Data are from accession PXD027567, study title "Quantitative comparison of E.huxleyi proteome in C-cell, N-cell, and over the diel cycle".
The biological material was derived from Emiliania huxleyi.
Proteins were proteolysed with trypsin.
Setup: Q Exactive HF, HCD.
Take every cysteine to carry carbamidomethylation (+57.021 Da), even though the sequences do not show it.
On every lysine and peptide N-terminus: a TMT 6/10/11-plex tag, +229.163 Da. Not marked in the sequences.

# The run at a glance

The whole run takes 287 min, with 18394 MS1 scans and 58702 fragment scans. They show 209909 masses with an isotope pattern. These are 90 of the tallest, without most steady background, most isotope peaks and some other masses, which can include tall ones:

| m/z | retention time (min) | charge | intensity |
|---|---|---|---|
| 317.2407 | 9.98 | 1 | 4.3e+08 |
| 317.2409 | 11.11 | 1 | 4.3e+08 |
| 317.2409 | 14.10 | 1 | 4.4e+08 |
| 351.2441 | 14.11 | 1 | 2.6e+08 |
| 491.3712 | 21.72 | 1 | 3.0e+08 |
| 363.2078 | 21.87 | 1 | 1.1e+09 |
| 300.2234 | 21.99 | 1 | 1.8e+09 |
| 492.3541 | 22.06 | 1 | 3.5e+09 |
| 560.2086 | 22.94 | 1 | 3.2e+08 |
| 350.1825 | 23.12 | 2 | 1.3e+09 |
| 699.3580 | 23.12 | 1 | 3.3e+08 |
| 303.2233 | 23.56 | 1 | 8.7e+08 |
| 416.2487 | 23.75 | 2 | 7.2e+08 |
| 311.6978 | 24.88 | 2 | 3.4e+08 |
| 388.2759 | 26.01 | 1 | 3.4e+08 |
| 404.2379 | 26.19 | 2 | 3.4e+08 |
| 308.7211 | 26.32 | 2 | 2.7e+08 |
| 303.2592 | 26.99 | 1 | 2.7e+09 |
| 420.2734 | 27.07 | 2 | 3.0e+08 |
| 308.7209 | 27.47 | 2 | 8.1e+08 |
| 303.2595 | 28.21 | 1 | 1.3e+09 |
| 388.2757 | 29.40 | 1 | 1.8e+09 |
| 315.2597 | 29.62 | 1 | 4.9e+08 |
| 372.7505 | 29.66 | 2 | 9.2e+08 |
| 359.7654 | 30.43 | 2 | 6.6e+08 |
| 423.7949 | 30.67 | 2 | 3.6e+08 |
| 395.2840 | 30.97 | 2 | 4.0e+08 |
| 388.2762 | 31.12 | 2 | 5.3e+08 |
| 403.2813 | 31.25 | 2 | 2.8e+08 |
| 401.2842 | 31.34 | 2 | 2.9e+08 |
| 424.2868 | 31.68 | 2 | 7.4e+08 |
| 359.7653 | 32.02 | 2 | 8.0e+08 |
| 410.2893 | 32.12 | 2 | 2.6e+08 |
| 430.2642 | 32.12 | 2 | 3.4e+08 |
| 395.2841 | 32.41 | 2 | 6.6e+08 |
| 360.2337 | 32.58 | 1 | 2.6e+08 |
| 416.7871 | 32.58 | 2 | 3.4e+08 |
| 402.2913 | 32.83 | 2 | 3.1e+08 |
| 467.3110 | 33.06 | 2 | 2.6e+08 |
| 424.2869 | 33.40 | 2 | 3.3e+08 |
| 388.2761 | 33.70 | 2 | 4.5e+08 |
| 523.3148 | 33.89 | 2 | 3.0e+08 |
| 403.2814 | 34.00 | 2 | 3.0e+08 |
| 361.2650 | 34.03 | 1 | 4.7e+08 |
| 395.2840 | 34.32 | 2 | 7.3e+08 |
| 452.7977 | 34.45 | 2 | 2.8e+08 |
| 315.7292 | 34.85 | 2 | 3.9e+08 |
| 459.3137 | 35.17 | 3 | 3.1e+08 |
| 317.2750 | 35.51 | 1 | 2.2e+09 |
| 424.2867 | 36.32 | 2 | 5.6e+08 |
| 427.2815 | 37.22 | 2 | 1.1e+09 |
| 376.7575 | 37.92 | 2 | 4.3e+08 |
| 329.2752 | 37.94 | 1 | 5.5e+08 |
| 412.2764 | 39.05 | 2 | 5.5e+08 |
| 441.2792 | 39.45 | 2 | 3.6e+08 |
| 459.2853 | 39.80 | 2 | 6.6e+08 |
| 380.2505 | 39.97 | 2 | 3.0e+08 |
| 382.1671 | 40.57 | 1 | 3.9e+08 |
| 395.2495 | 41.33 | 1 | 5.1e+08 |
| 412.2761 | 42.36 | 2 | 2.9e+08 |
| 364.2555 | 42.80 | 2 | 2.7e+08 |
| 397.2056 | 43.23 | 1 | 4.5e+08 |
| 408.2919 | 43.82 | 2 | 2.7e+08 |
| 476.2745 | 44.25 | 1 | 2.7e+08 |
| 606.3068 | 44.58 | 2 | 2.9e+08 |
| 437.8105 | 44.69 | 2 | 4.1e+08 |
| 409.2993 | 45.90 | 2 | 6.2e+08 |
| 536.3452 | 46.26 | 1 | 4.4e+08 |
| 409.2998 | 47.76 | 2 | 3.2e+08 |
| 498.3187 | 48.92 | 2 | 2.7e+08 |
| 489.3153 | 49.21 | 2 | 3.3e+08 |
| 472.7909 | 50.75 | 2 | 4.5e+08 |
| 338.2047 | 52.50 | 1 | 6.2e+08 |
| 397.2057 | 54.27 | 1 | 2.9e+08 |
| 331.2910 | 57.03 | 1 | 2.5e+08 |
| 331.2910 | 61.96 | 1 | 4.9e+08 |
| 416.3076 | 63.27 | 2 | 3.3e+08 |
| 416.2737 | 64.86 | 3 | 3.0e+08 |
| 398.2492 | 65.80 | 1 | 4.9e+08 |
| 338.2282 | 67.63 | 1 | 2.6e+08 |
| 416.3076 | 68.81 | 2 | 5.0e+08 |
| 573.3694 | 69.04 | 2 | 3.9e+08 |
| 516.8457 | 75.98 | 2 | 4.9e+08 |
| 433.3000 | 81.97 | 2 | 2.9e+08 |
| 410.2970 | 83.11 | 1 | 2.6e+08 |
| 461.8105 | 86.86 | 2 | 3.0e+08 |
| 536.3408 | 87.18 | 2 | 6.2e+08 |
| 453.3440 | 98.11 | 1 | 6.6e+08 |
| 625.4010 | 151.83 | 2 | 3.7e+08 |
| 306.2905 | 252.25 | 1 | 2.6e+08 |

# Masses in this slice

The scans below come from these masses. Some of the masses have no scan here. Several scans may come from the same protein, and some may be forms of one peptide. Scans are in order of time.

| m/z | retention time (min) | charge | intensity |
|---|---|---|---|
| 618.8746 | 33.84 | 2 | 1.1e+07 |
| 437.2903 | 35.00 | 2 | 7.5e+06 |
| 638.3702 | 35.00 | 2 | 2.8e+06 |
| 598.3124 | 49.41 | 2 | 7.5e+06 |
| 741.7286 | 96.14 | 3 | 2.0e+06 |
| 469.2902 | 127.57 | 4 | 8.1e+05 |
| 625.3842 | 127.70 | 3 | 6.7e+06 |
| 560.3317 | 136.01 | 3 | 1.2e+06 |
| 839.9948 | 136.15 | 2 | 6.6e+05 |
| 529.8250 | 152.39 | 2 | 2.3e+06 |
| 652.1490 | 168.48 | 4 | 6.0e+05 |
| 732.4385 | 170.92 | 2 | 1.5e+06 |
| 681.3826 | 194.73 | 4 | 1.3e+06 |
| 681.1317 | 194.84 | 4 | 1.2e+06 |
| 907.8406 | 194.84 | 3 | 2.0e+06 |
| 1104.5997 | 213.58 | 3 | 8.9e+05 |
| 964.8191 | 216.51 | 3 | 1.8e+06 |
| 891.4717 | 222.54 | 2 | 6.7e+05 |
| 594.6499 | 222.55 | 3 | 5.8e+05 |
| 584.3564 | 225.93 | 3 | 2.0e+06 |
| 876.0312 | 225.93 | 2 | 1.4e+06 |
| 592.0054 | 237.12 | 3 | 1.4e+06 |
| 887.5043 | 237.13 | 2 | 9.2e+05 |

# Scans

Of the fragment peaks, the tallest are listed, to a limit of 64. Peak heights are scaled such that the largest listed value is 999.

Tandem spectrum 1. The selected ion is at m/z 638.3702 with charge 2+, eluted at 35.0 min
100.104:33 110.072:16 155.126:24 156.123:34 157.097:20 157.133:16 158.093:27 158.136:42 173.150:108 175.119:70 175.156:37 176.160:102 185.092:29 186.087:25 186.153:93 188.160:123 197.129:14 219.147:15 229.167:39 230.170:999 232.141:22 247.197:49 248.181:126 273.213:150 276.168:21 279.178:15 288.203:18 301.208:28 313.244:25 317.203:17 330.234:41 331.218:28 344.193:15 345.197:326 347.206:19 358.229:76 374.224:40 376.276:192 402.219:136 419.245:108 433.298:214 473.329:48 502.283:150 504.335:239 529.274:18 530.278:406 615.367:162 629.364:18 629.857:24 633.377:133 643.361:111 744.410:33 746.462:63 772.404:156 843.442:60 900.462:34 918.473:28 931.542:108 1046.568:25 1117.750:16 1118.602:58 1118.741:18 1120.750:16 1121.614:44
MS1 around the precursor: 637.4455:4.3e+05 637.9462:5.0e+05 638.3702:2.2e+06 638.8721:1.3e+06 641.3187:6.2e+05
Putative peptide: DGQIEAGK (0.99)
Protein: Uncharacterized protein (EMIHUDRAFT_104191, R1ET20)
Peak annotations:
- intact tag, 230.170
- b3+, 530.278
- b1+, 345.197
- y3+, 504.335
- y2+, 433.298
- y1+, 376.276
- y4-H2O+, 615.367
- b5+, 772.404
- a3+, 502.283
- b2+, 402.219
- y4+, 633.377
- b4+, 643.361
- y7+, 931.542
- y5+, 746.462
- b6+, 843.442
- a2+, 374.224
- b7+, 900.462
- a5+, 744.410
- GQ-CO internal, 158.093
- GQ internal, 186.087
- prec-NH3++, 629.857
- prec-H2O++, 629.364
- a1+, 317.203

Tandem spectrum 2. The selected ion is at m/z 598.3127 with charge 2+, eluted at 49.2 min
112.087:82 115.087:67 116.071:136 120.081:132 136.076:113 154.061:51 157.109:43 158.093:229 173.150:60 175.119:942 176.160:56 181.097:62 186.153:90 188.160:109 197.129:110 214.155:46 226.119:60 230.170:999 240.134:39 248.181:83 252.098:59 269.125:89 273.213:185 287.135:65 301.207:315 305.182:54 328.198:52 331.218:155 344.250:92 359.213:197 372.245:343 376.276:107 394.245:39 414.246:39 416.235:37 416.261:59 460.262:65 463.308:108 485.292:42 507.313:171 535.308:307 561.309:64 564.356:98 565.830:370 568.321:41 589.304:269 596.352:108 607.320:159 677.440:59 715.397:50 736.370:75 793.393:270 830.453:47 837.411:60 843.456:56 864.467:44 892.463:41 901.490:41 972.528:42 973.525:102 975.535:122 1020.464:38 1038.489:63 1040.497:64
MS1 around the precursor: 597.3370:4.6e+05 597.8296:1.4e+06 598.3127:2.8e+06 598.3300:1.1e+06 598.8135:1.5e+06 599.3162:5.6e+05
Putative peptide: ETEFGVER (0.99)
Protein: Uncharacterized protein (EMIHUDRAFT_104191, R1ET20)
Peak annotations:
- intact tag, 230.170
- y1+, 175.119
- b5+, 793.393
- b3+, 589.304
- y1-NH3+, 158.093
- b1+, 359.213
- y5+, 607.320
- a1+, 331.218
- imm(F), 120.081
- imm(R-NH3), 112.087
- b4+, 736.370
- b2+, 460.262
- y2-NH3+, 287.135
- a3+, 561.309
- y7+, 837.411
- a6+, 864.467
- y1-H2O+, 157.109
- b6+, 892.463

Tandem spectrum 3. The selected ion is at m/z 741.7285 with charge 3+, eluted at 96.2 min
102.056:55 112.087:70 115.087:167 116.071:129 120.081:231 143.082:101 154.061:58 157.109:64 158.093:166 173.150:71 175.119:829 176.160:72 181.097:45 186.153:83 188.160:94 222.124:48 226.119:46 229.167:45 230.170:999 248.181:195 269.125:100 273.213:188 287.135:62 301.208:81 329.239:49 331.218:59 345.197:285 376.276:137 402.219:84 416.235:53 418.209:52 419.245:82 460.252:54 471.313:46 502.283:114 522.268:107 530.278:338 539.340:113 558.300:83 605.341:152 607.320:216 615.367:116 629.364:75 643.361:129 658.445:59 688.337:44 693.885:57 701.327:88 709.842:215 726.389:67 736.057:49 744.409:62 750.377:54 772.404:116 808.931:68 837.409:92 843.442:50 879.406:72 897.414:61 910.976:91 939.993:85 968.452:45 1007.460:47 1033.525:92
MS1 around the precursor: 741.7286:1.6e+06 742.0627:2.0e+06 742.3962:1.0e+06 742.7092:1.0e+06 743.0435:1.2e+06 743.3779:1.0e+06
Compared with scan 1, the neutral mass is about 947.44 Da heavier. The peaks in common include scan 1's b1+, b2+, b3+, b4+, b5+ and b6+.
Putative peptide: DGQIEAGKETEFGVER (0.99)
Protein: Uncharacterized protein (EMIHUDRAFT_104191, R1ET20)
Peak annotations:
- intact tag, 230.170
- y1+, 175.119
- b3+, 530.278
- b1+, 345.197
- imm(F), 120.081
- y5+, 607.320
- y1-NH3+, 158.093
- b4+, 643.361
- a4+, 615.367
- b5+, 772.404
- a3+, 502.283
- y7+, 837.409
- b13++, 910.976
- y15++, 939.993
- b2+, 402.219
- b8++, 629.364
- imm(R-NH3), 112.087
- b11++, 808.931
- y11++, 726.389
- y1-H2O+, 157.109
- y2-NH3+, 287.135
- b10++, 744.409
- b9++, 693.885
- imm(E), 102.056
- y4+, 460.252
- b6+, 843.442
- prec-NH3+++, 736.057

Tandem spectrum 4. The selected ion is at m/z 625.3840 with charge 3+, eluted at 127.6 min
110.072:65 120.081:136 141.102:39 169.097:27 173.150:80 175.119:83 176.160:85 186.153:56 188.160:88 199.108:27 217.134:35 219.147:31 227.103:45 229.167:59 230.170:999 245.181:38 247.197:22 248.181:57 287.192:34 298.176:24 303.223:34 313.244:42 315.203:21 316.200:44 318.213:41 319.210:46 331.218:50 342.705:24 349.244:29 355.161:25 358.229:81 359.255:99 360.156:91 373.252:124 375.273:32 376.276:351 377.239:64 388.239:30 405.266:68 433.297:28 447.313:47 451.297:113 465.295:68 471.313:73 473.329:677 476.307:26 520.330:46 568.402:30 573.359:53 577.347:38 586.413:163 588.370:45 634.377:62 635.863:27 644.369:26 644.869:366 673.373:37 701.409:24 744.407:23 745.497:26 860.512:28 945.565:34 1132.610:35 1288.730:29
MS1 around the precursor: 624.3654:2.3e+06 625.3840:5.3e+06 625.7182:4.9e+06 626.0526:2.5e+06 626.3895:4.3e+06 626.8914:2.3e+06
Putative peptide: TGKPSPFDIPK (0.99)
Protein: Uncharacterized protein (EMIHUDRAFT_104191, R1ET20)
Peak annotations:
- intact tag, 230.170
- y2+, 473.329
- b8++, 644.869
- y1+, 376.276
- y3+, 586.413
- imm(F), 120.081
- b3++, 373.252
- PFD internal, 360.156
- b5++, 465.295
- b1+, 331.218
- a1+, 303.223
- y6+, 945.565
- b2+, 388.239
- y3-H2O+, 568.402
- b8+, 1288.730
- b8-H2O++, 635.863
- b3+, 745.497
- b9++, 701.409

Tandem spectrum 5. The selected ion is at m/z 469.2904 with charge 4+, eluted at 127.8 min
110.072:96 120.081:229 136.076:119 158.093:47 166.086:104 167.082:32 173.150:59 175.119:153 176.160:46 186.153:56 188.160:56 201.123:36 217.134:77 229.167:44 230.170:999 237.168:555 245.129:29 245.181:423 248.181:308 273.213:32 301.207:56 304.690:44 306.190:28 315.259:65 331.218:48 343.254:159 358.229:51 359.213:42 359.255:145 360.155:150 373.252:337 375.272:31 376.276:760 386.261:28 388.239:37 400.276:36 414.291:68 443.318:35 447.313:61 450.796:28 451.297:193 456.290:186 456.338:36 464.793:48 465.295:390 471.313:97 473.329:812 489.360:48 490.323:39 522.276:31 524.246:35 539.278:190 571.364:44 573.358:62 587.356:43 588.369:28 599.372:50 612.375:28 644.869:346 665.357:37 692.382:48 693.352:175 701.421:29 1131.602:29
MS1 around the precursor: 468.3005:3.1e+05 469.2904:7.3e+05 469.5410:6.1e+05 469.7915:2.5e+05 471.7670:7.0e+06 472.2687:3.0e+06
The same neutral mass as scan 4, in a different charge state and at about the same time. Shared peaks include that scan's b1+, b2+, b3++, b5++, b8++, y1+ and y2+.
Putative peptide: TGKPSPFDIPK (0.99)
Protein: Uncharacterized protein (EMIHUDRAFT_104191, R1ET20)
Peak annotations:
- intact tag, 230.170
- y2+, 473.329
- y1+, 376.276
- y2++, 237.168
- b5++, 465.295
- b8++, 644.869
- b3++, 373.252
- imm(F), 120.081
- b5-H2O++, 456.290
- PFD internal, 360.155
- PF-CO internal, 217.134
- GKPS internal, 599.372
- b1+, 331.218
- b7++, 587.356
- b2+, 388.239
- PF internal, 245.129

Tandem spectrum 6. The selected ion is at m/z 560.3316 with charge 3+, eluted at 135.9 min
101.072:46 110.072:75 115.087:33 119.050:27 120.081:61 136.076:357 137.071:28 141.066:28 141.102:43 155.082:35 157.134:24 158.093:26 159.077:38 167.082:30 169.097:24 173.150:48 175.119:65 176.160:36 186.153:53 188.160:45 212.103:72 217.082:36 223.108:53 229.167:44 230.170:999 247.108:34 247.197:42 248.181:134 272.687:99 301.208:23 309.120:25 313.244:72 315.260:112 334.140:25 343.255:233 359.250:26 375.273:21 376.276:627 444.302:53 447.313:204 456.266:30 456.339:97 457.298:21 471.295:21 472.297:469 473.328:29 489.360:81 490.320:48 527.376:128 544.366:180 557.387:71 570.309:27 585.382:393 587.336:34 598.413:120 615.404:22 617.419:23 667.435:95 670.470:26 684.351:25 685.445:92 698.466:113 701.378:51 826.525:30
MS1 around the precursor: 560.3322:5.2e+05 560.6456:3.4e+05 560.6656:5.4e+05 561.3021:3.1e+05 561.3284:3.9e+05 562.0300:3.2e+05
Putative peptide: LLAASYTDAPAK (0.99)
Protein: Uncharacterized protein (EMIHUDRAFT_457603, R1CRI1)
Peak annotations:
- intact tag, 230.170
- y1+, 376.276
- imm(Y), 136.076
- b1+, 343.255
- y2+, 447.313
- y3+, 544.366
- b3+, 527.376
- b4+, 598.413
- a1+, 315.260
- y3++, 272.687
- b2+, 456.339
- b5-H2O+, 667.435
- b5+, 685.445
- y1-NH3+, 359.250
- y4+, 615.404

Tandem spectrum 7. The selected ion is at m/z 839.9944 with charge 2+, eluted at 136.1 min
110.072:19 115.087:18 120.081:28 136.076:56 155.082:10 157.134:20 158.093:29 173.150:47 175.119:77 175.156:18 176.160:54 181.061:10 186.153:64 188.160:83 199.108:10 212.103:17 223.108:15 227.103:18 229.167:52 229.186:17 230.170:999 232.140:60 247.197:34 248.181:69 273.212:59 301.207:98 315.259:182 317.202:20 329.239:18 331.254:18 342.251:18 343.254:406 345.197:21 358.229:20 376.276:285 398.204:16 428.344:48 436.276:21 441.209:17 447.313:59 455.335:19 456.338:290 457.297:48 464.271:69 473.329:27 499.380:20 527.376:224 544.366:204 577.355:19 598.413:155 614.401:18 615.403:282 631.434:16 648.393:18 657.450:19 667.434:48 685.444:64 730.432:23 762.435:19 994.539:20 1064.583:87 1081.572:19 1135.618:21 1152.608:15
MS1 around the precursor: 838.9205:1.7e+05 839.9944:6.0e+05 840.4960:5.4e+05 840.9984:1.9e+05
The same neutral mass as scan 6, in a different charge state and at about the same time. The peaks in common include scan 6's b2+, b3+, b4+, b5+, y1+, y2+, y3+ and y4+.
Putative peptide: LLAASYTDAPAK (0.99)
Protein: Uncharacterized protein (EMIHUDRAFT_457603, R1CRI1)
Peak annotations:
- intact tag, 230.170
- b1+, 343.254
- b2+, 456.338
- y1+, 376.276
- y4+, 615.403
- b3+, 527.376
- y3+, 544.366
- a1+, 315.259
- b4+, 598.413
- b8+, 1064.583
- b5+, 685.444
- y2+, 447.313
- imm(Y), 136.076
- b5-H2O+, 667.434
- a2+, 428.344
- y5+, 730.432
- b9+, 1135.618
- a3+, 499.380
- y7+, 994.539
- a5+, 657.450
- y8+, 1081.572
- y9+, 1152.608

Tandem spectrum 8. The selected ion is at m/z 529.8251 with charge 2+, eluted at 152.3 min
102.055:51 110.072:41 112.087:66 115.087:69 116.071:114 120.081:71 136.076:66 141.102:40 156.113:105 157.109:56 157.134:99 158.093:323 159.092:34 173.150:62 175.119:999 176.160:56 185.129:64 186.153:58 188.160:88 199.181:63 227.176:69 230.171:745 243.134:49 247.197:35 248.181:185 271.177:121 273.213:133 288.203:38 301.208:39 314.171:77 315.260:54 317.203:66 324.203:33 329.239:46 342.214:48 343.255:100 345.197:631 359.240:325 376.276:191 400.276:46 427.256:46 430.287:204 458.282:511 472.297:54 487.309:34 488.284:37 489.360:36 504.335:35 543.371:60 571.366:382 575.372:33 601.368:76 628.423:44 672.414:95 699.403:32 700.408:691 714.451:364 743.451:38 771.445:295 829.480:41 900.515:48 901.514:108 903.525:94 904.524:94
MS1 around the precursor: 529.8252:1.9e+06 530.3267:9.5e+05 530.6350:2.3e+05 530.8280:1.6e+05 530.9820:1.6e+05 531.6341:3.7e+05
Putative peptide: DILEALR (0.95)
Protein: Uncharacterized protein (EMIHUDRAFT_457603, R1CRI1)
Peak annotations:
- y1+, 175.119
- intact tag, 230.171
- b4+, 700.408
- b1+, 345.197
- b2+, 458.282
- b3+, 571.366
- y6+, 714.451
- y3+, 359.240
- y1-NH3+, 158.093
- b5+, 771.445
- a2+, 430.287
- y2-NH3+, 271.177
- AL-CO internal, 157.134
- a4+, 672.414
- LEA internal, 314.171
- y5+, 601.368
- IL internal, 227.176
- imm(R-NH3), 112.087
- a1+, 317.203
- AL internal, 185.129
- IL-CO internal, 199.181
- a3+, 543.371
- y1-H2O+, 157.109
- imm(E), 102.055
- LE internal, 243.134
- y3-NH3+, 342.214
- ILEA internal, 427.256
- y2+, 288.203
- a5+, 743.451
- y4+, 488.284

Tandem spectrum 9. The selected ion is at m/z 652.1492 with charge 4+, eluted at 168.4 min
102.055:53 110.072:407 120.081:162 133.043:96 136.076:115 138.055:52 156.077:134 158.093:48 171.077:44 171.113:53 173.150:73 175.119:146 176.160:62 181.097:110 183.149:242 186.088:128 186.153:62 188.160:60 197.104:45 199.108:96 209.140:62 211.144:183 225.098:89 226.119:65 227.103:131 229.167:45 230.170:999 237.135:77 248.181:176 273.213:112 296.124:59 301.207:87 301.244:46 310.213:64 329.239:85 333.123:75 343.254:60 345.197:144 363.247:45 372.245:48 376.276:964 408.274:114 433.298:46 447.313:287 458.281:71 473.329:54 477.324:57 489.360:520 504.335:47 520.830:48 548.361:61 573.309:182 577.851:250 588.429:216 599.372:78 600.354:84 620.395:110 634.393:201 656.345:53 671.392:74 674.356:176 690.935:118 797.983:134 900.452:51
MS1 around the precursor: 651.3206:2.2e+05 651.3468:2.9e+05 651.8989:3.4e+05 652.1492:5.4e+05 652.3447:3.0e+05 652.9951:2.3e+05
Putative peptide: DIKPQNLLVDPTSHVLK via the M+1 peak (0.99)
Protein: Protein kinase domain-containing protein (EMIHUDRAFT_457430, R1FLD5)
Peak annotations:
- intact tag, 230.170
- y1+, 376.276
- y2+, 489.360
- imm(H), 110.072
- b6++, 577.851
- y3+, 588.429
- b7++, 634.393
- b1+, 345.197
- b10++, 797.983
- b8++, 690.935
- b3++, 408.274
- b2+, 458.281
- b5++, 520.830
- y4++, 363.247

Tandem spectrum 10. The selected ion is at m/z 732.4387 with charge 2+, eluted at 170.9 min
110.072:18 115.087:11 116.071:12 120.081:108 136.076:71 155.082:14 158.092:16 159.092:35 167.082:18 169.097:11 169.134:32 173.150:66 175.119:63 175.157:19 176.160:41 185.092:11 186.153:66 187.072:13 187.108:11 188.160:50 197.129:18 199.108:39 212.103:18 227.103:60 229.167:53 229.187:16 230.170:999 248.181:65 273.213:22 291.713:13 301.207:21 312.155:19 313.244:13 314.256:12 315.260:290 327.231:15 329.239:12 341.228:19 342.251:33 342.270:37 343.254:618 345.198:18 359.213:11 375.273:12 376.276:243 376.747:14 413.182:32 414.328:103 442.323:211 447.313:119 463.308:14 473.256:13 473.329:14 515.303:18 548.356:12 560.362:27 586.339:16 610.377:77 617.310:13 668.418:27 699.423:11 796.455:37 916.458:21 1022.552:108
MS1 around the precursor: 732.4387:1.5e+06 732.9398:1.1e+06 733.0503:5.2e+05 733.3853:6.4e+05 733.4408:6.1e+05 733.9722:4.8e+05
Putative peptide: LVPEWYAK (0.99)
Protein: Protein kinase domain-containing protein (EMIHUDRAFT_457430, R1FLD5)
Peak annotations:
- intact tag, 230.170
- b1+, 343.254
- a1+, 315.260
- y1+, 376.276
- b2+, 442.323
- y2+, 447.313
- y6+, 1022.552
- a2+, 414.328
- y3+, 610.377
- imm(Y), 136.076
- PE internal, 227.103
- PE-CO internal, 199.108
- y4+, 796.455
- imm(W), 159.092
- PEW internal, 413.182
- VP-CO internal, 169.134
- b4+, 668.418
- VP internal, 197.129

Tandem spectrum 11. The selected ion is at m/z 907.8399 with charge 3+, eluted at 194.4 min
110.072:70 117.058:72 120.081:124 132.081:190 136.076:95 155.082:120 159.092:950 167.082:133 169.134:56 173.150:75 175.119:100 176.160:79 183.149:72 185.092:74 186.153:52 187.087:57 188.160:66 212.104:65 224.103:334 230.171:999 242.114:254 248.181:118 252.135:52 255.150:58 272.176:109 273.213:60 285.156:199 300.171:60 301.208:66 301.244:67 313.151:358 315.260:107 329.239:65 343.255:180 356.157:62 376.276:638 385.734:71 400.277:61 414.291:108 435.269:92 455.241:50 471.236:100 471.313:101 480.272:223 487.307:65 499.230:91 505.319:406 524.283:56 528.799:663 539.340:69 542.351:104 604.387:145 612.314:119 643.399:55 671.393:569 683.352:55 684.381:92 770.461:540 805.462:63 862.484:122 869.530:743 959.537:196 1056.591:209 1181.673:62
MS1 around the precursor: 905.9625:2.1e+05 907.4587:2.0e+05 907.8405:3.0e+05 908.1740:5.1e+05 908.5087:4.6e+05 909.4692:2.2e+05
Putative peptide: IAGAEVVPSGAWLANPPGSNVEK (0.99)
Protein: Uncharacterized protein (EMIHUDRAFT_104191, R1ET20)
Peak annotations:
- intact tag, 230.171
- imm(W), 159.092
- b7+, 869.530
- y8++, 528.799
- y1+, 376.276
- b5+, 671.393
- b6+, 770.461
- y2+, 505.319
- PSGA internal, 313.151
- PSG-H2O internal, 224.103
- PSG internal, 242.114
- y7++, 480.272
- y8+, 1056.591
- y7+, 959.537
- b1+, 343.255
- y3+, 604.387
- PS-H2O internal, 167.082
- y6+, 862.484
- PG internal, 155.082
- PSGAWL internal, 612.314
- WL-CO internal, 272.176
- b2+, 414.291
- a1+, 315.260
- b4+, 542.351
- b3+, 471.313
- PSGAW internal, 499.230
- PS internal, 185.092
- y2-H2O+, 487.307
- NP internal, 212.104
- y5+, 805.462
- PGSN internal, 356.157
- b11+, 1181.673
- WL internal, 300.171
- a5+, 643.399
- PPG internal, 252.135

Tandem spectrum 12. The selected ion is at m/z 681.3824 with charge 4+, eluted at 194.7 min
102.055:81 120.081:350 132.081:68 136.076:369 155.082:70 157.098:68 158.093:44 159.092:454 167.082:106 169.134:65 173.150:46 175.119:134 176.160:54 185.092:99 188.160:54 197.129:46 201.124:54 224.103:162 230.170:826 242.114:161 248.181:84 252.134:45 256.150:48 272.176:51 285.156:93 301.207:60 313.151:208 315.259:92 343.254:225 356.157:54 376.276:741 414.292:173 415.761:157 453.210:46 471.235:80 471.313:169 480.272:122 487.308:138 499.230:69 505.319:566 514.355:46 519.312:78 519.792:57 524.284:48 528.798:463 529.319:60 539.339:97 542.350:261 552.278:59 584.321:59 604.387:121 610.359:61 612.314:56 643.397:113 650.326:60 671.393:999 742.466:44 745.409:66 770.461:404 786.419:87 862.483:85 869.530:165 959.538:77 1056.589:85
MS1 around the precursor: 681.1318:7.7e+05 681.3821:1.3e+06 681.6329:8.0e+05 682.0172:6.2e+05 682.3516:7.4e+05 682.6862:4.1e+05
Putative peptide: IAGAEVVPSGAWLANPPGSNVEK via the M+1 peak (0.99)
Protein: Uncharacterized protein (EMIHUDRAFT_104191, R1ET20)
Peak annotations:
- b5+, 671.393
- intact tag, 230.170
- y1+, 376.276
- y2+, 505.319
- y8++, 528.798
- imm(W), 159.092
- b6+, 770.461
- b4+, 542.350
- b1+, 343.254
- PSGA internal, 313.151
- b2+, 414.292
- b3+, 471.313
- b7+, 869.530
- PSG-H2O internal, 224.103
- PSG internal, 242.114
- y2-H2O+, 487.308
- y7++, 480.272
- y3+, 604.387
- a5+, 643.397
- PS-H2O internal, 167.082
- PS internal, 185.092
- a1+, 315.259
- y8+, 1056.589
- y6+, 862.483
- imm(E), 102.055
- y7+, 959.538
- PG internal, 155.082
- PSGAW internal, 499.230
- PS-CO internal, 157.098
- VP-CO internal, 169.134
- PPGSNV internal, 552.278
- y8-H2O++, 519.792
- PSGAWL internal, 612.314
- PGSN internal, 356.157
- VP internal, 197.129
- a4+, 514.355
- PPGSN internal, 453.210
- PPG internal, 252.134
- a6+, 742.466

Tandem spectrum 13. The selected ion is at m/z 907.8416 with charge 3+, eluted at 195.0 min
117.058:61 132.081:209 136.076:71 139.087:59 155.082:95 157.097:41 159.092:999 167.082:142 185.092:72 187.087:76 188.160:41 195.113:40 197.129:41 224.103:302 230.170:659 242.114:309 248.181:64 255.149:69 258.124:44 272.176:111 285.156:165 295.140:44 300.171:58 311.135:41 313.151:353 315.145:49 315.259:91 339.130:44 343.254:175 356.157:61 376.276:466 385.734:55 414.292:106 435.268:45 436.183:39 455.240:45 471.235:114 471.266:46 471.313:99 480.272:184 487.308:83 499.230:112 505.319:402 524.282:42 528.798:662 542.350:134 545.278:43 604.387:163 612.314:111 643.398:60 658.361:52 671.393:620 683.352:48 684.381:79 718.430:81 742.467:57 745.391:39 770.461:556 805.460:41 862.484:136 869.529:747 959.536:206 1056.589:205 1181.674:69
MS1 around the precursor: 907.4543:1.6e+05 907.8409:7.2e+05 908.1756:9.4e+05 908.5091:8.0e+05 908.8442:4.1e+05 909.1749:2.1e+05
The same precursor as scan 11. Recurring here: that scan's y2+, y3+, y5+, y6+, y7+, y7++, y8+ and y8++.
Putative peptide: IAGAEVVPSGAWLANPPGSNVEK (0.99)
Protein: Uncharacterized protein (EMIHUDRAFT_104191, R1ET20)
Peak annotations:
- imm(W), 159.092
- b7+, 869.529
- y8++, 528.798
- intact tag, 230.170
- b5+, 671.393
- b6+, 770.461
- y1+, 376.276
- y2+, 505.319
- PSGA internal, 313.151
- PSG internal, 242.114
- PSG-H2O internal, 224.103
- y7+, 959.536
- y8+, 1056.589
- y7++, 480.272
- b1+, 343.254
- y3+, 604.387
- PS-H2O internal, 167.082
- y6+, 862.484
- b4+, 542.350
- PSGAW internal, 499.230
- PSGAWL internal, 612.314
- WL-CO internal, 272.176
- b2+, 414.292
- b3+, 471.313
- PG internal, 155.082
- a1+, 315.259
- y2-H2O+, 487.308
- y4+, 718.430
- PS internal, 185.092
- b11+, 1181.674
- PGSN internal, 356.157
- a5+, 643.398
- WL internal, 300.171
- a6+, 742.467
- GAW internal, 315.145
- y7-H2O++, 471.266
- AW internal, 258.124
- PS-CO internal, 157.097
- VP internal, 197.129
- y5+, 805.460
- PP internal, 195.113

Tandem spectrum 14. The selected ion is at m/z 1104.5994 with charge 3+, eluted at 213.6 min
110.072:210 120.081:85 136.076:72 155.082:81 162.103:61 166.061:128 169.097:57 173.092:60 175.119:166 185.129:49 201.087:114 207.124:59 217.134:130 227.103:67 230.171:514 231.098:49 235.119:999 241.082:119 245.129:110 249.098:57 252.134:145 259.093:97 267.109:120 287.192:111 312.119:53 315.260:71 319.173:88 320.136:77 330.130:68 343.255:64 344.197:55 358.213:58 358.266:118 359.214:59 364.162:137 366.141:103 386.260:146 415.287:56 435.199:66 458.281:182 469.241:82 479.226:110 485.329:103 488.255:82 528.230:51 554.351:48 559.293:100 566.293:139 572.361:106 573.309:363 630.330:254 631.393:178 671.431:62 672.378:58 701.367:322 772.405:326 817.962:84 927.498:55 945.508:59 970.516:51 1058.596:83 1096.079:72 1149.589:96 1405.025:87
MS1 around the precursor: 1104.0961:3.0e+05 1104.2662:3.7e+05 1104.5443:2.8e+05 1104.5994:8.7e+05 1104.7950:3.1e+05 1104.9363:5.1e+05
Putative peptide: GVVSVSFEADGKPQQSDPFVLVPHEAL via the M+1 peak (0.90)
Protein: Uncharacterized protein (EMIHUDRAFT_104191, R1ET20)
Peak annotations:
- intact tag, 230.171
- imm(H), 110.072
- b2+, 386.260
- y5+, 566.293
- PHE internal, 364.162
- a2+, 358.266
- b1+, 287.192
- b4+, 572.361
- b3+, 485.329
- imm(F), 120.081
- b12++, 817.962
- y4+, 469.241
- PHEA internal, 435.199
- b5+, 671.431
- PFV internal, 344.197
- y2-H2O+, 185.129
- b4-H2O+, 554.351

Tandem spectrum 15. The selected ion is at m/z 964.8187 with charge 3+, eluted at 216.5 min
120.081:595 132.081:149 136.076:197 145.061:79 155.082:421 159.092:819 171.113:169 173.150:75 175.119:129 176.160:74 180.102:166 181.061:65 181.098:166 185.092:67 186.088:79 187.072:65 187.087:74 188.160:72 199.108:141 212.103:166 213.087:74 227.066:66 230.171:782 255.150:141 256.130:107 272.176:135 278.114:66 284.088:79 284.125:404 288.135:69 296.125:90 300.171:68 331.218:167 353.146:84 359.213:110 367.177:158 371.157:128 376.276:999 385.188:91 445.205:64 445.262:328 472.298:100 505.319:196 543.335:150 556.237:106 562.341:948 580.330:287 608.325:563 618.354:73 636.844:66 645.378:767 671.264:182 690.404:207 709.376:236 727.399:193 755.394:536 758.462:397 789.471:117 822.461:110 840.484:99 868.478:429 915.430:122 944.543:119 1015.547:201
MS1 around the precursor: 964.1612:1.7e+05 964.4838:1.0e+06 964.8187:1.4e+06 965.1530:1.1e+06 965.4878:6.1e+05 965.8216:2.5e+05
Putative peptide: TNYFIFPGESGQDPTWLM(+15.99)GEK via the M+1 peak (0.99)
Protein: Uncharacterized protein (EMIHUDRAFT_104191, R1ET20)
Peak annotations:
- y1+, 376.276
- y3+, 562.341
- imm(W), 159.092
- intact tag, 230.171
- y4-CH4SO+, 645.378
- imm(F), 120.081
- b3+, 608.325
- b4+, 755.394
- b5+, 868.478
- PG internal, 155.082
- PGE internal, 284.125
- y5-CH4SO+, 758.462
- b2+, 445.262
- a3+, 580.330
- y4+, 709.376
- b6+, 1015.547
- imm(Y), 136.076
- y2+, 505.319
- a4+, 727.399
- PT-CO internal, 171.113
- b1+, 331.218
- PT-H2O internal, 181.098
- PTW-H2O internal, 367.177
- PT internal, 199.108
- WL-CO internal, 272.176
- PGES internal, 371.157
- y6-CH4SO+, 944.543
- y5+, 822.461
- PGESGQ internal, 556.237
- a5+, 840.484
- PTW internal, 385.188
- GQ internal, 186.088
- SG internal, 145.061
- DP internal, 213.087
- TW internal, 288.135
- WL internal, 300.171
- DP-CO internal, 185.092
- NY internal, 278.114
- GE internal, 187.072

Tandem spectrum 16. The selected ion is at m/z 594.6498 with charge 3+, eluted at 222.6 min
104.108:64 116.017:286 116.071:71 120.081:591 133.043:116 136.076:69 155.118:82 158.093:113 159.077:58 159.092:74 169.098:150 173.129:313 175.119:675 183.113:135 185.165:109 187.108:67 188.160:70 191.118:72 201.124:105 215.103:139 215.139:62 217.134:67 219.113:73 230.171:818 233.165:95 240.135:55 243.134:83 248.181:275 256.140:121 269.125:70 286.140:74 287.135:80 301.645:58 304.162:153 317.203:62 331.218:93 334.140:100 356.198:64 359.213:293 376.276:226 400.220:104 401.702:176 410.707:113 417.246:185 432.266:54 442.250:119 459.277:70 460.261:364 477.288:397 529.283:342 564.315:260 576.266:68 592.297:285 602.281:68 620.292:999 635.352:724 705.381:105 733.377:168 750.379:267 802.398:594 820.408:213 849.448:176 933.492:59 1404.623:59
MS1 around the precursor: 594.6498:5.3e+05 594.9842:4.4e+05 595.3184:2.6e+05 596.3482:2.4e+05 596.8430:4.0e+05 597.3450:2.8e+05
Putative peptide: ETCLSIVDAFLER (0.99)
Protein: Uncharacterized protein (EMIHUDRAFT_457603, R1CRI1)
Peak annotations:
- b3+, 620.292
- intact tag, 230.171
- y5+, 635.352
- y1+, 175.119
- b5-H2O+, 802.398
- imm(F), 120.081
- b2+, 460.261
- LS-CO internal, 173.129
- b1+, 359.213
- a3+, 592.297
- y6+, 750.379
- y4+, 564.315
- b5+, 820.408
- y3+, 417.246
- y7+, 849.448
- b4+, 733.377
- y2+, 304.162
- VD internal, 215.103
- LS-H2O internal, 183.113
- b2-H2O+, 442.250
- imm(C(cam)), 133.043
- y1-NH3+, 158.093
- a4+, 705.381
- LS internal, 201.124
- y3-NH3+, 400.220
- DAF internal, 334.140
- a1+, 331.218
- LE internal, 243.134
- y2-NH3+, 287.135
- VDA internal, 286.140
- AF internal, 219.113
- AF-CO internal, 191.118
- b3-H2O+, 602.281
- VD-CO internal, 187.108
- LE-CO internal, 215.139
- b6+, 933.492
- a2+, 432.266

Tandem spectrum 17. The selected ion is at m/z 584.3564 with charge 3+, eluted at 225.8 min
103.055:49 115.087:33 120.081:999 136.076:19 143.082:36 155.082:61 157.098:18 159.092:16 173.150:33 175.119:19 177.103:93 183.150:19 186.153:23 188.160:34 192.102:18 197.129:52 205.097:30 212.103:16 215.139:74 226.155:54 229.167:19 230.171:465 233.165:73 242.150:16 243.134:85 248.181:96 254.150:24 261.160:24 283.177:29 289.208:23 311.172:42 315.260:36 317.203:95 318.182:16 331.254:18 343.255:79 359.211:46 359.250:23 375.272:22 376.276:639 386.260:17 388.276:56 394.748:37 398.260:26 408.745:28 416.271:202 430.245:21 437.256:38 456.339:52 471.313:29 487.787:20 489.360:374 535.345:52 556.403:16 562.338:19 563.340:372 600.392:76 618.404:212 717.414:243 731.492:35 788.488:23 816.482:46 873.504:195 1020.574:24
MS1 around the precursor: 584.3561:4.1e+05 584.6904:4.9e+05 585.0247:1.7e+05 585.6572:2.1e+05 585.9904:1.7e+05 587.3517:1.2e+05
Putative peptide: SVFPGVGFLELK (0.99)
Protein: Uncharacterized protein (EMIHUDRAFT_104191, R1ET20)
Peak annotations:
- imm(F), 120.081
- y1+, 376.276
- intact tag, 230.171
- y2+, 489.360
- b3+, 563.340
- b5+, 717.414
- y3+, 618.404
- b2+, 416.271
- b7+, 873.504
- b1+, 317.203
- GF-CO internal, 177.103
- LE internal, 243.134
- y3-H2O+, 600.392
- LE-CO internal, 215.139
- FL-CO internal, 233.165
- PG internal, 155.082
- a2+, 388.276
- a3+, 535.345
- b6+, 816.482
- PGVG internal, 311.172
- y4+, 731.492
- GF internal, 205.097
- b2-H2O+, 398.260
- b8+, 1020.574
- FL internal, 261.160
- PGV internal, 254.150
- a6+, 788.488
- a1+, 289.208
- y1-NH3+, 359.250
- GV internal, 157.098
- GFL internal, 318.182

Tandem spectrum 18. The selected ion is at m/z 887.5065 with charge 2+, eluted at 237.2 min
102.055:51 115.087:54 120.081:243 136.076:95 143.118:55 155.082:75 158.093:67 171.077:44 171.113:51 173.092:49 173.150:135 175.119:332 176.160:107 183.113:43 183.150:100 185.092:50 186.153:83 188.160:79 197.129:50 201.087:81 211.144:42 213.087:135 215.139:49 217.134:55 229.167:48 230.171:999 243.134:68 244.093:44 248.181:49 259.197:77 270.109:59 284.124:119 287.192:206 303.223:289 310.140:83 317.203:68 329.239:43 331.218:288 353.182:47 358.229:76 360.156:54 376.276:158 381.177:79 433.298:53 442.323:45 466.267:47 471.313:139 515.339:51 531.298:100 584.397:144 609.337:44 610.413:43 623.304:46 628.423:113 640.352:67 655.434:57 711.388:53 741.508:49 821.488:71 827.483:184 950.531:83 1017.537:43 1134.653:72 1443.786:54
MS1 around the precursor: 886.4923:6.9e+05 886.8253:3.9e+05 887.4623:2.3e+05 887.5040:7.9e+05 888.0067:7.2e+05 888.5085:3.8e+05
Putative peptide: TPPDAIELVSSFLR (0.85)
Protein: Protein kinase domain-containing protein (EMIHUDRAFT_457430, R1FLD5)
Peak annotations:
- intact tag, 230.171
- y1+, 175.119
- a1+, 303.223
- b1+, 331.218
- imm(F), 120.081
- PDA internal, 284.124
- PPD internal, 310.140
- y8+, 950.531
- PPDA internal, 381.177
- y10+, 1134.653
- y7+, 821.488
- b4+, 640.352
- y1-NH3+, 158.093
- y13+, 1443.786
- b5+, 711.388
- imm(E), 102.055
- PPDAIE internal, 623.304
- y5+, 609.337

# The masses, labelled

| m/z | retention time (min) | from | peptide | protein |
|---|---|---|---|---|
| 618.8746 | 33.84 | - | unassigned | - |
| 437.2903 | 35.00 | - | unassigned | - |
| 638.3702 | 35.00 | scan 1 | DGQIEAGK | Uncharacterized protein (R1ET20) |
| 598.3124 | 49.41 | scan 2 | ETEFGVER | Uncharacterized protein (R1ET20) |
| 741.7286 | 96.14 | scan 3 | DGQIEAGKETEFGVER | Uncharacterized protein (R1ET20) |
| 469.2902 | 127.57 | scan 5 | TGKPSPFDIPK | Uncharacterized protein (R1ET20) |
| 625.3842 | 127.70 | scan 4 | TGKPSPFDIPK | Uncharacterized protein (R1ET20) |
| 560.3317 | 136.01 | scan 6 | LLAASYTDAPAK | Uncharacterized protein (R1CRI1) |
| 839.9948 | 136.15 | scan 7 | LLAASYTDAPAK | Uncharacterized protein (R1CRI1) |
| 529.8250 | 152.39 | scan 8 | DILEALR | Uncharacterized protein (R1CRI1) |
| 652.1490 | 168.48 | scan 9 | DIKPQNLLVDPTSHVLK via the M+1 peak | Protein kinase domain-containing protein (R1FLD5) |
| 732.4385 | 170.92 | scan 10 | LVPEWYAK | Protein kinase domain-containing protein (R1FLD5) |
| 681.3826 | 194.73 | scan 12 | IAGAEVVPSGAWLANPPGSNVEK via the M+1 peak | Uncharacterized protein (R1ET20) |
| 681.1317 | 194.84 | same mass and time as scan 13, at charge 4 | IAGAEVVPSGAWLANPPGSNVEK | Uncharacterized protein (R1ET20) |
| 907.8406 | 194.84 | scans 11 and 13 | IAGAEVVPSGAWLANPPGSNVEK | Uncharacterized protein (R1ET20) |
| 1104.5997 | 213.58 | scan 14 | GVVSVSFEADGKPQQSDPFVLVPHEAL via the M+1 peak | Uncharacterized protein (R1ET20) |
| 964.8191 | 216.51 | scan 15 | TNYFIFPGESGQDPTWLM(+15.99)GEK via the M+1 peak | Uncharacterized protein (R1ET20) |
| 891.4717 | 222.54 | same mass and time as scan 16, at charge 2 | ETCLSIVDAFLER | Uncharacterized protein (R1CRI1) |
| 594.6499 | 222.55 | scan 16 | ETCLSIVDAFLER | Uncharacterized protein (R1CRI1) |
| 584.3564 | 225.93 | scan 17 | SVFPGVGFLELK | Uncharacterized protein (R1ET20) |
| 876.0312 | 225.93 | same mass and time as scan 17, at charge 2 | SVFPGVGFLELK | Uncharacterized protein (R1ET20) |
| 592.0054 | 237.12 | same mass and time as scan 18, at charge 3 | TPPDAIELVSSFLR | Protein kinase domain-containing protein (R1FLD5) |
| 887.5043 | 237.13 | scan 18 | TPPDAIELVSSFLR | Protein kinase domain-containing protein (R1FLD5) |

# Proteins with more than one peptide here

- Scans 1, 2, 3, 4, 5, 11, 12, 13, 14, 15 and 17: 8 peptides of Uncharacterized protein (EMIHUDRAFT_104191, R1ET20). These scans cover residues 42-80, 135-146, 172-182, 222-242 and 245-271 of its 271 residues.
- Scans 6, 7, 8 and 16: 3 peptides of Uncharacterized protein (EMIHUDRAFT_457603, R1CRI1). These scans cover residues 77-89, 187-198 and 242-248 of its 532 residues.
- Scans 9, 10 and 18: 3 peptides of Protein kinase domain-containing protein (EMIHUDRAFT_457430, R1FLD5). These scans cover residues 167-183, 321-334 and 391-398 of its 404 residues.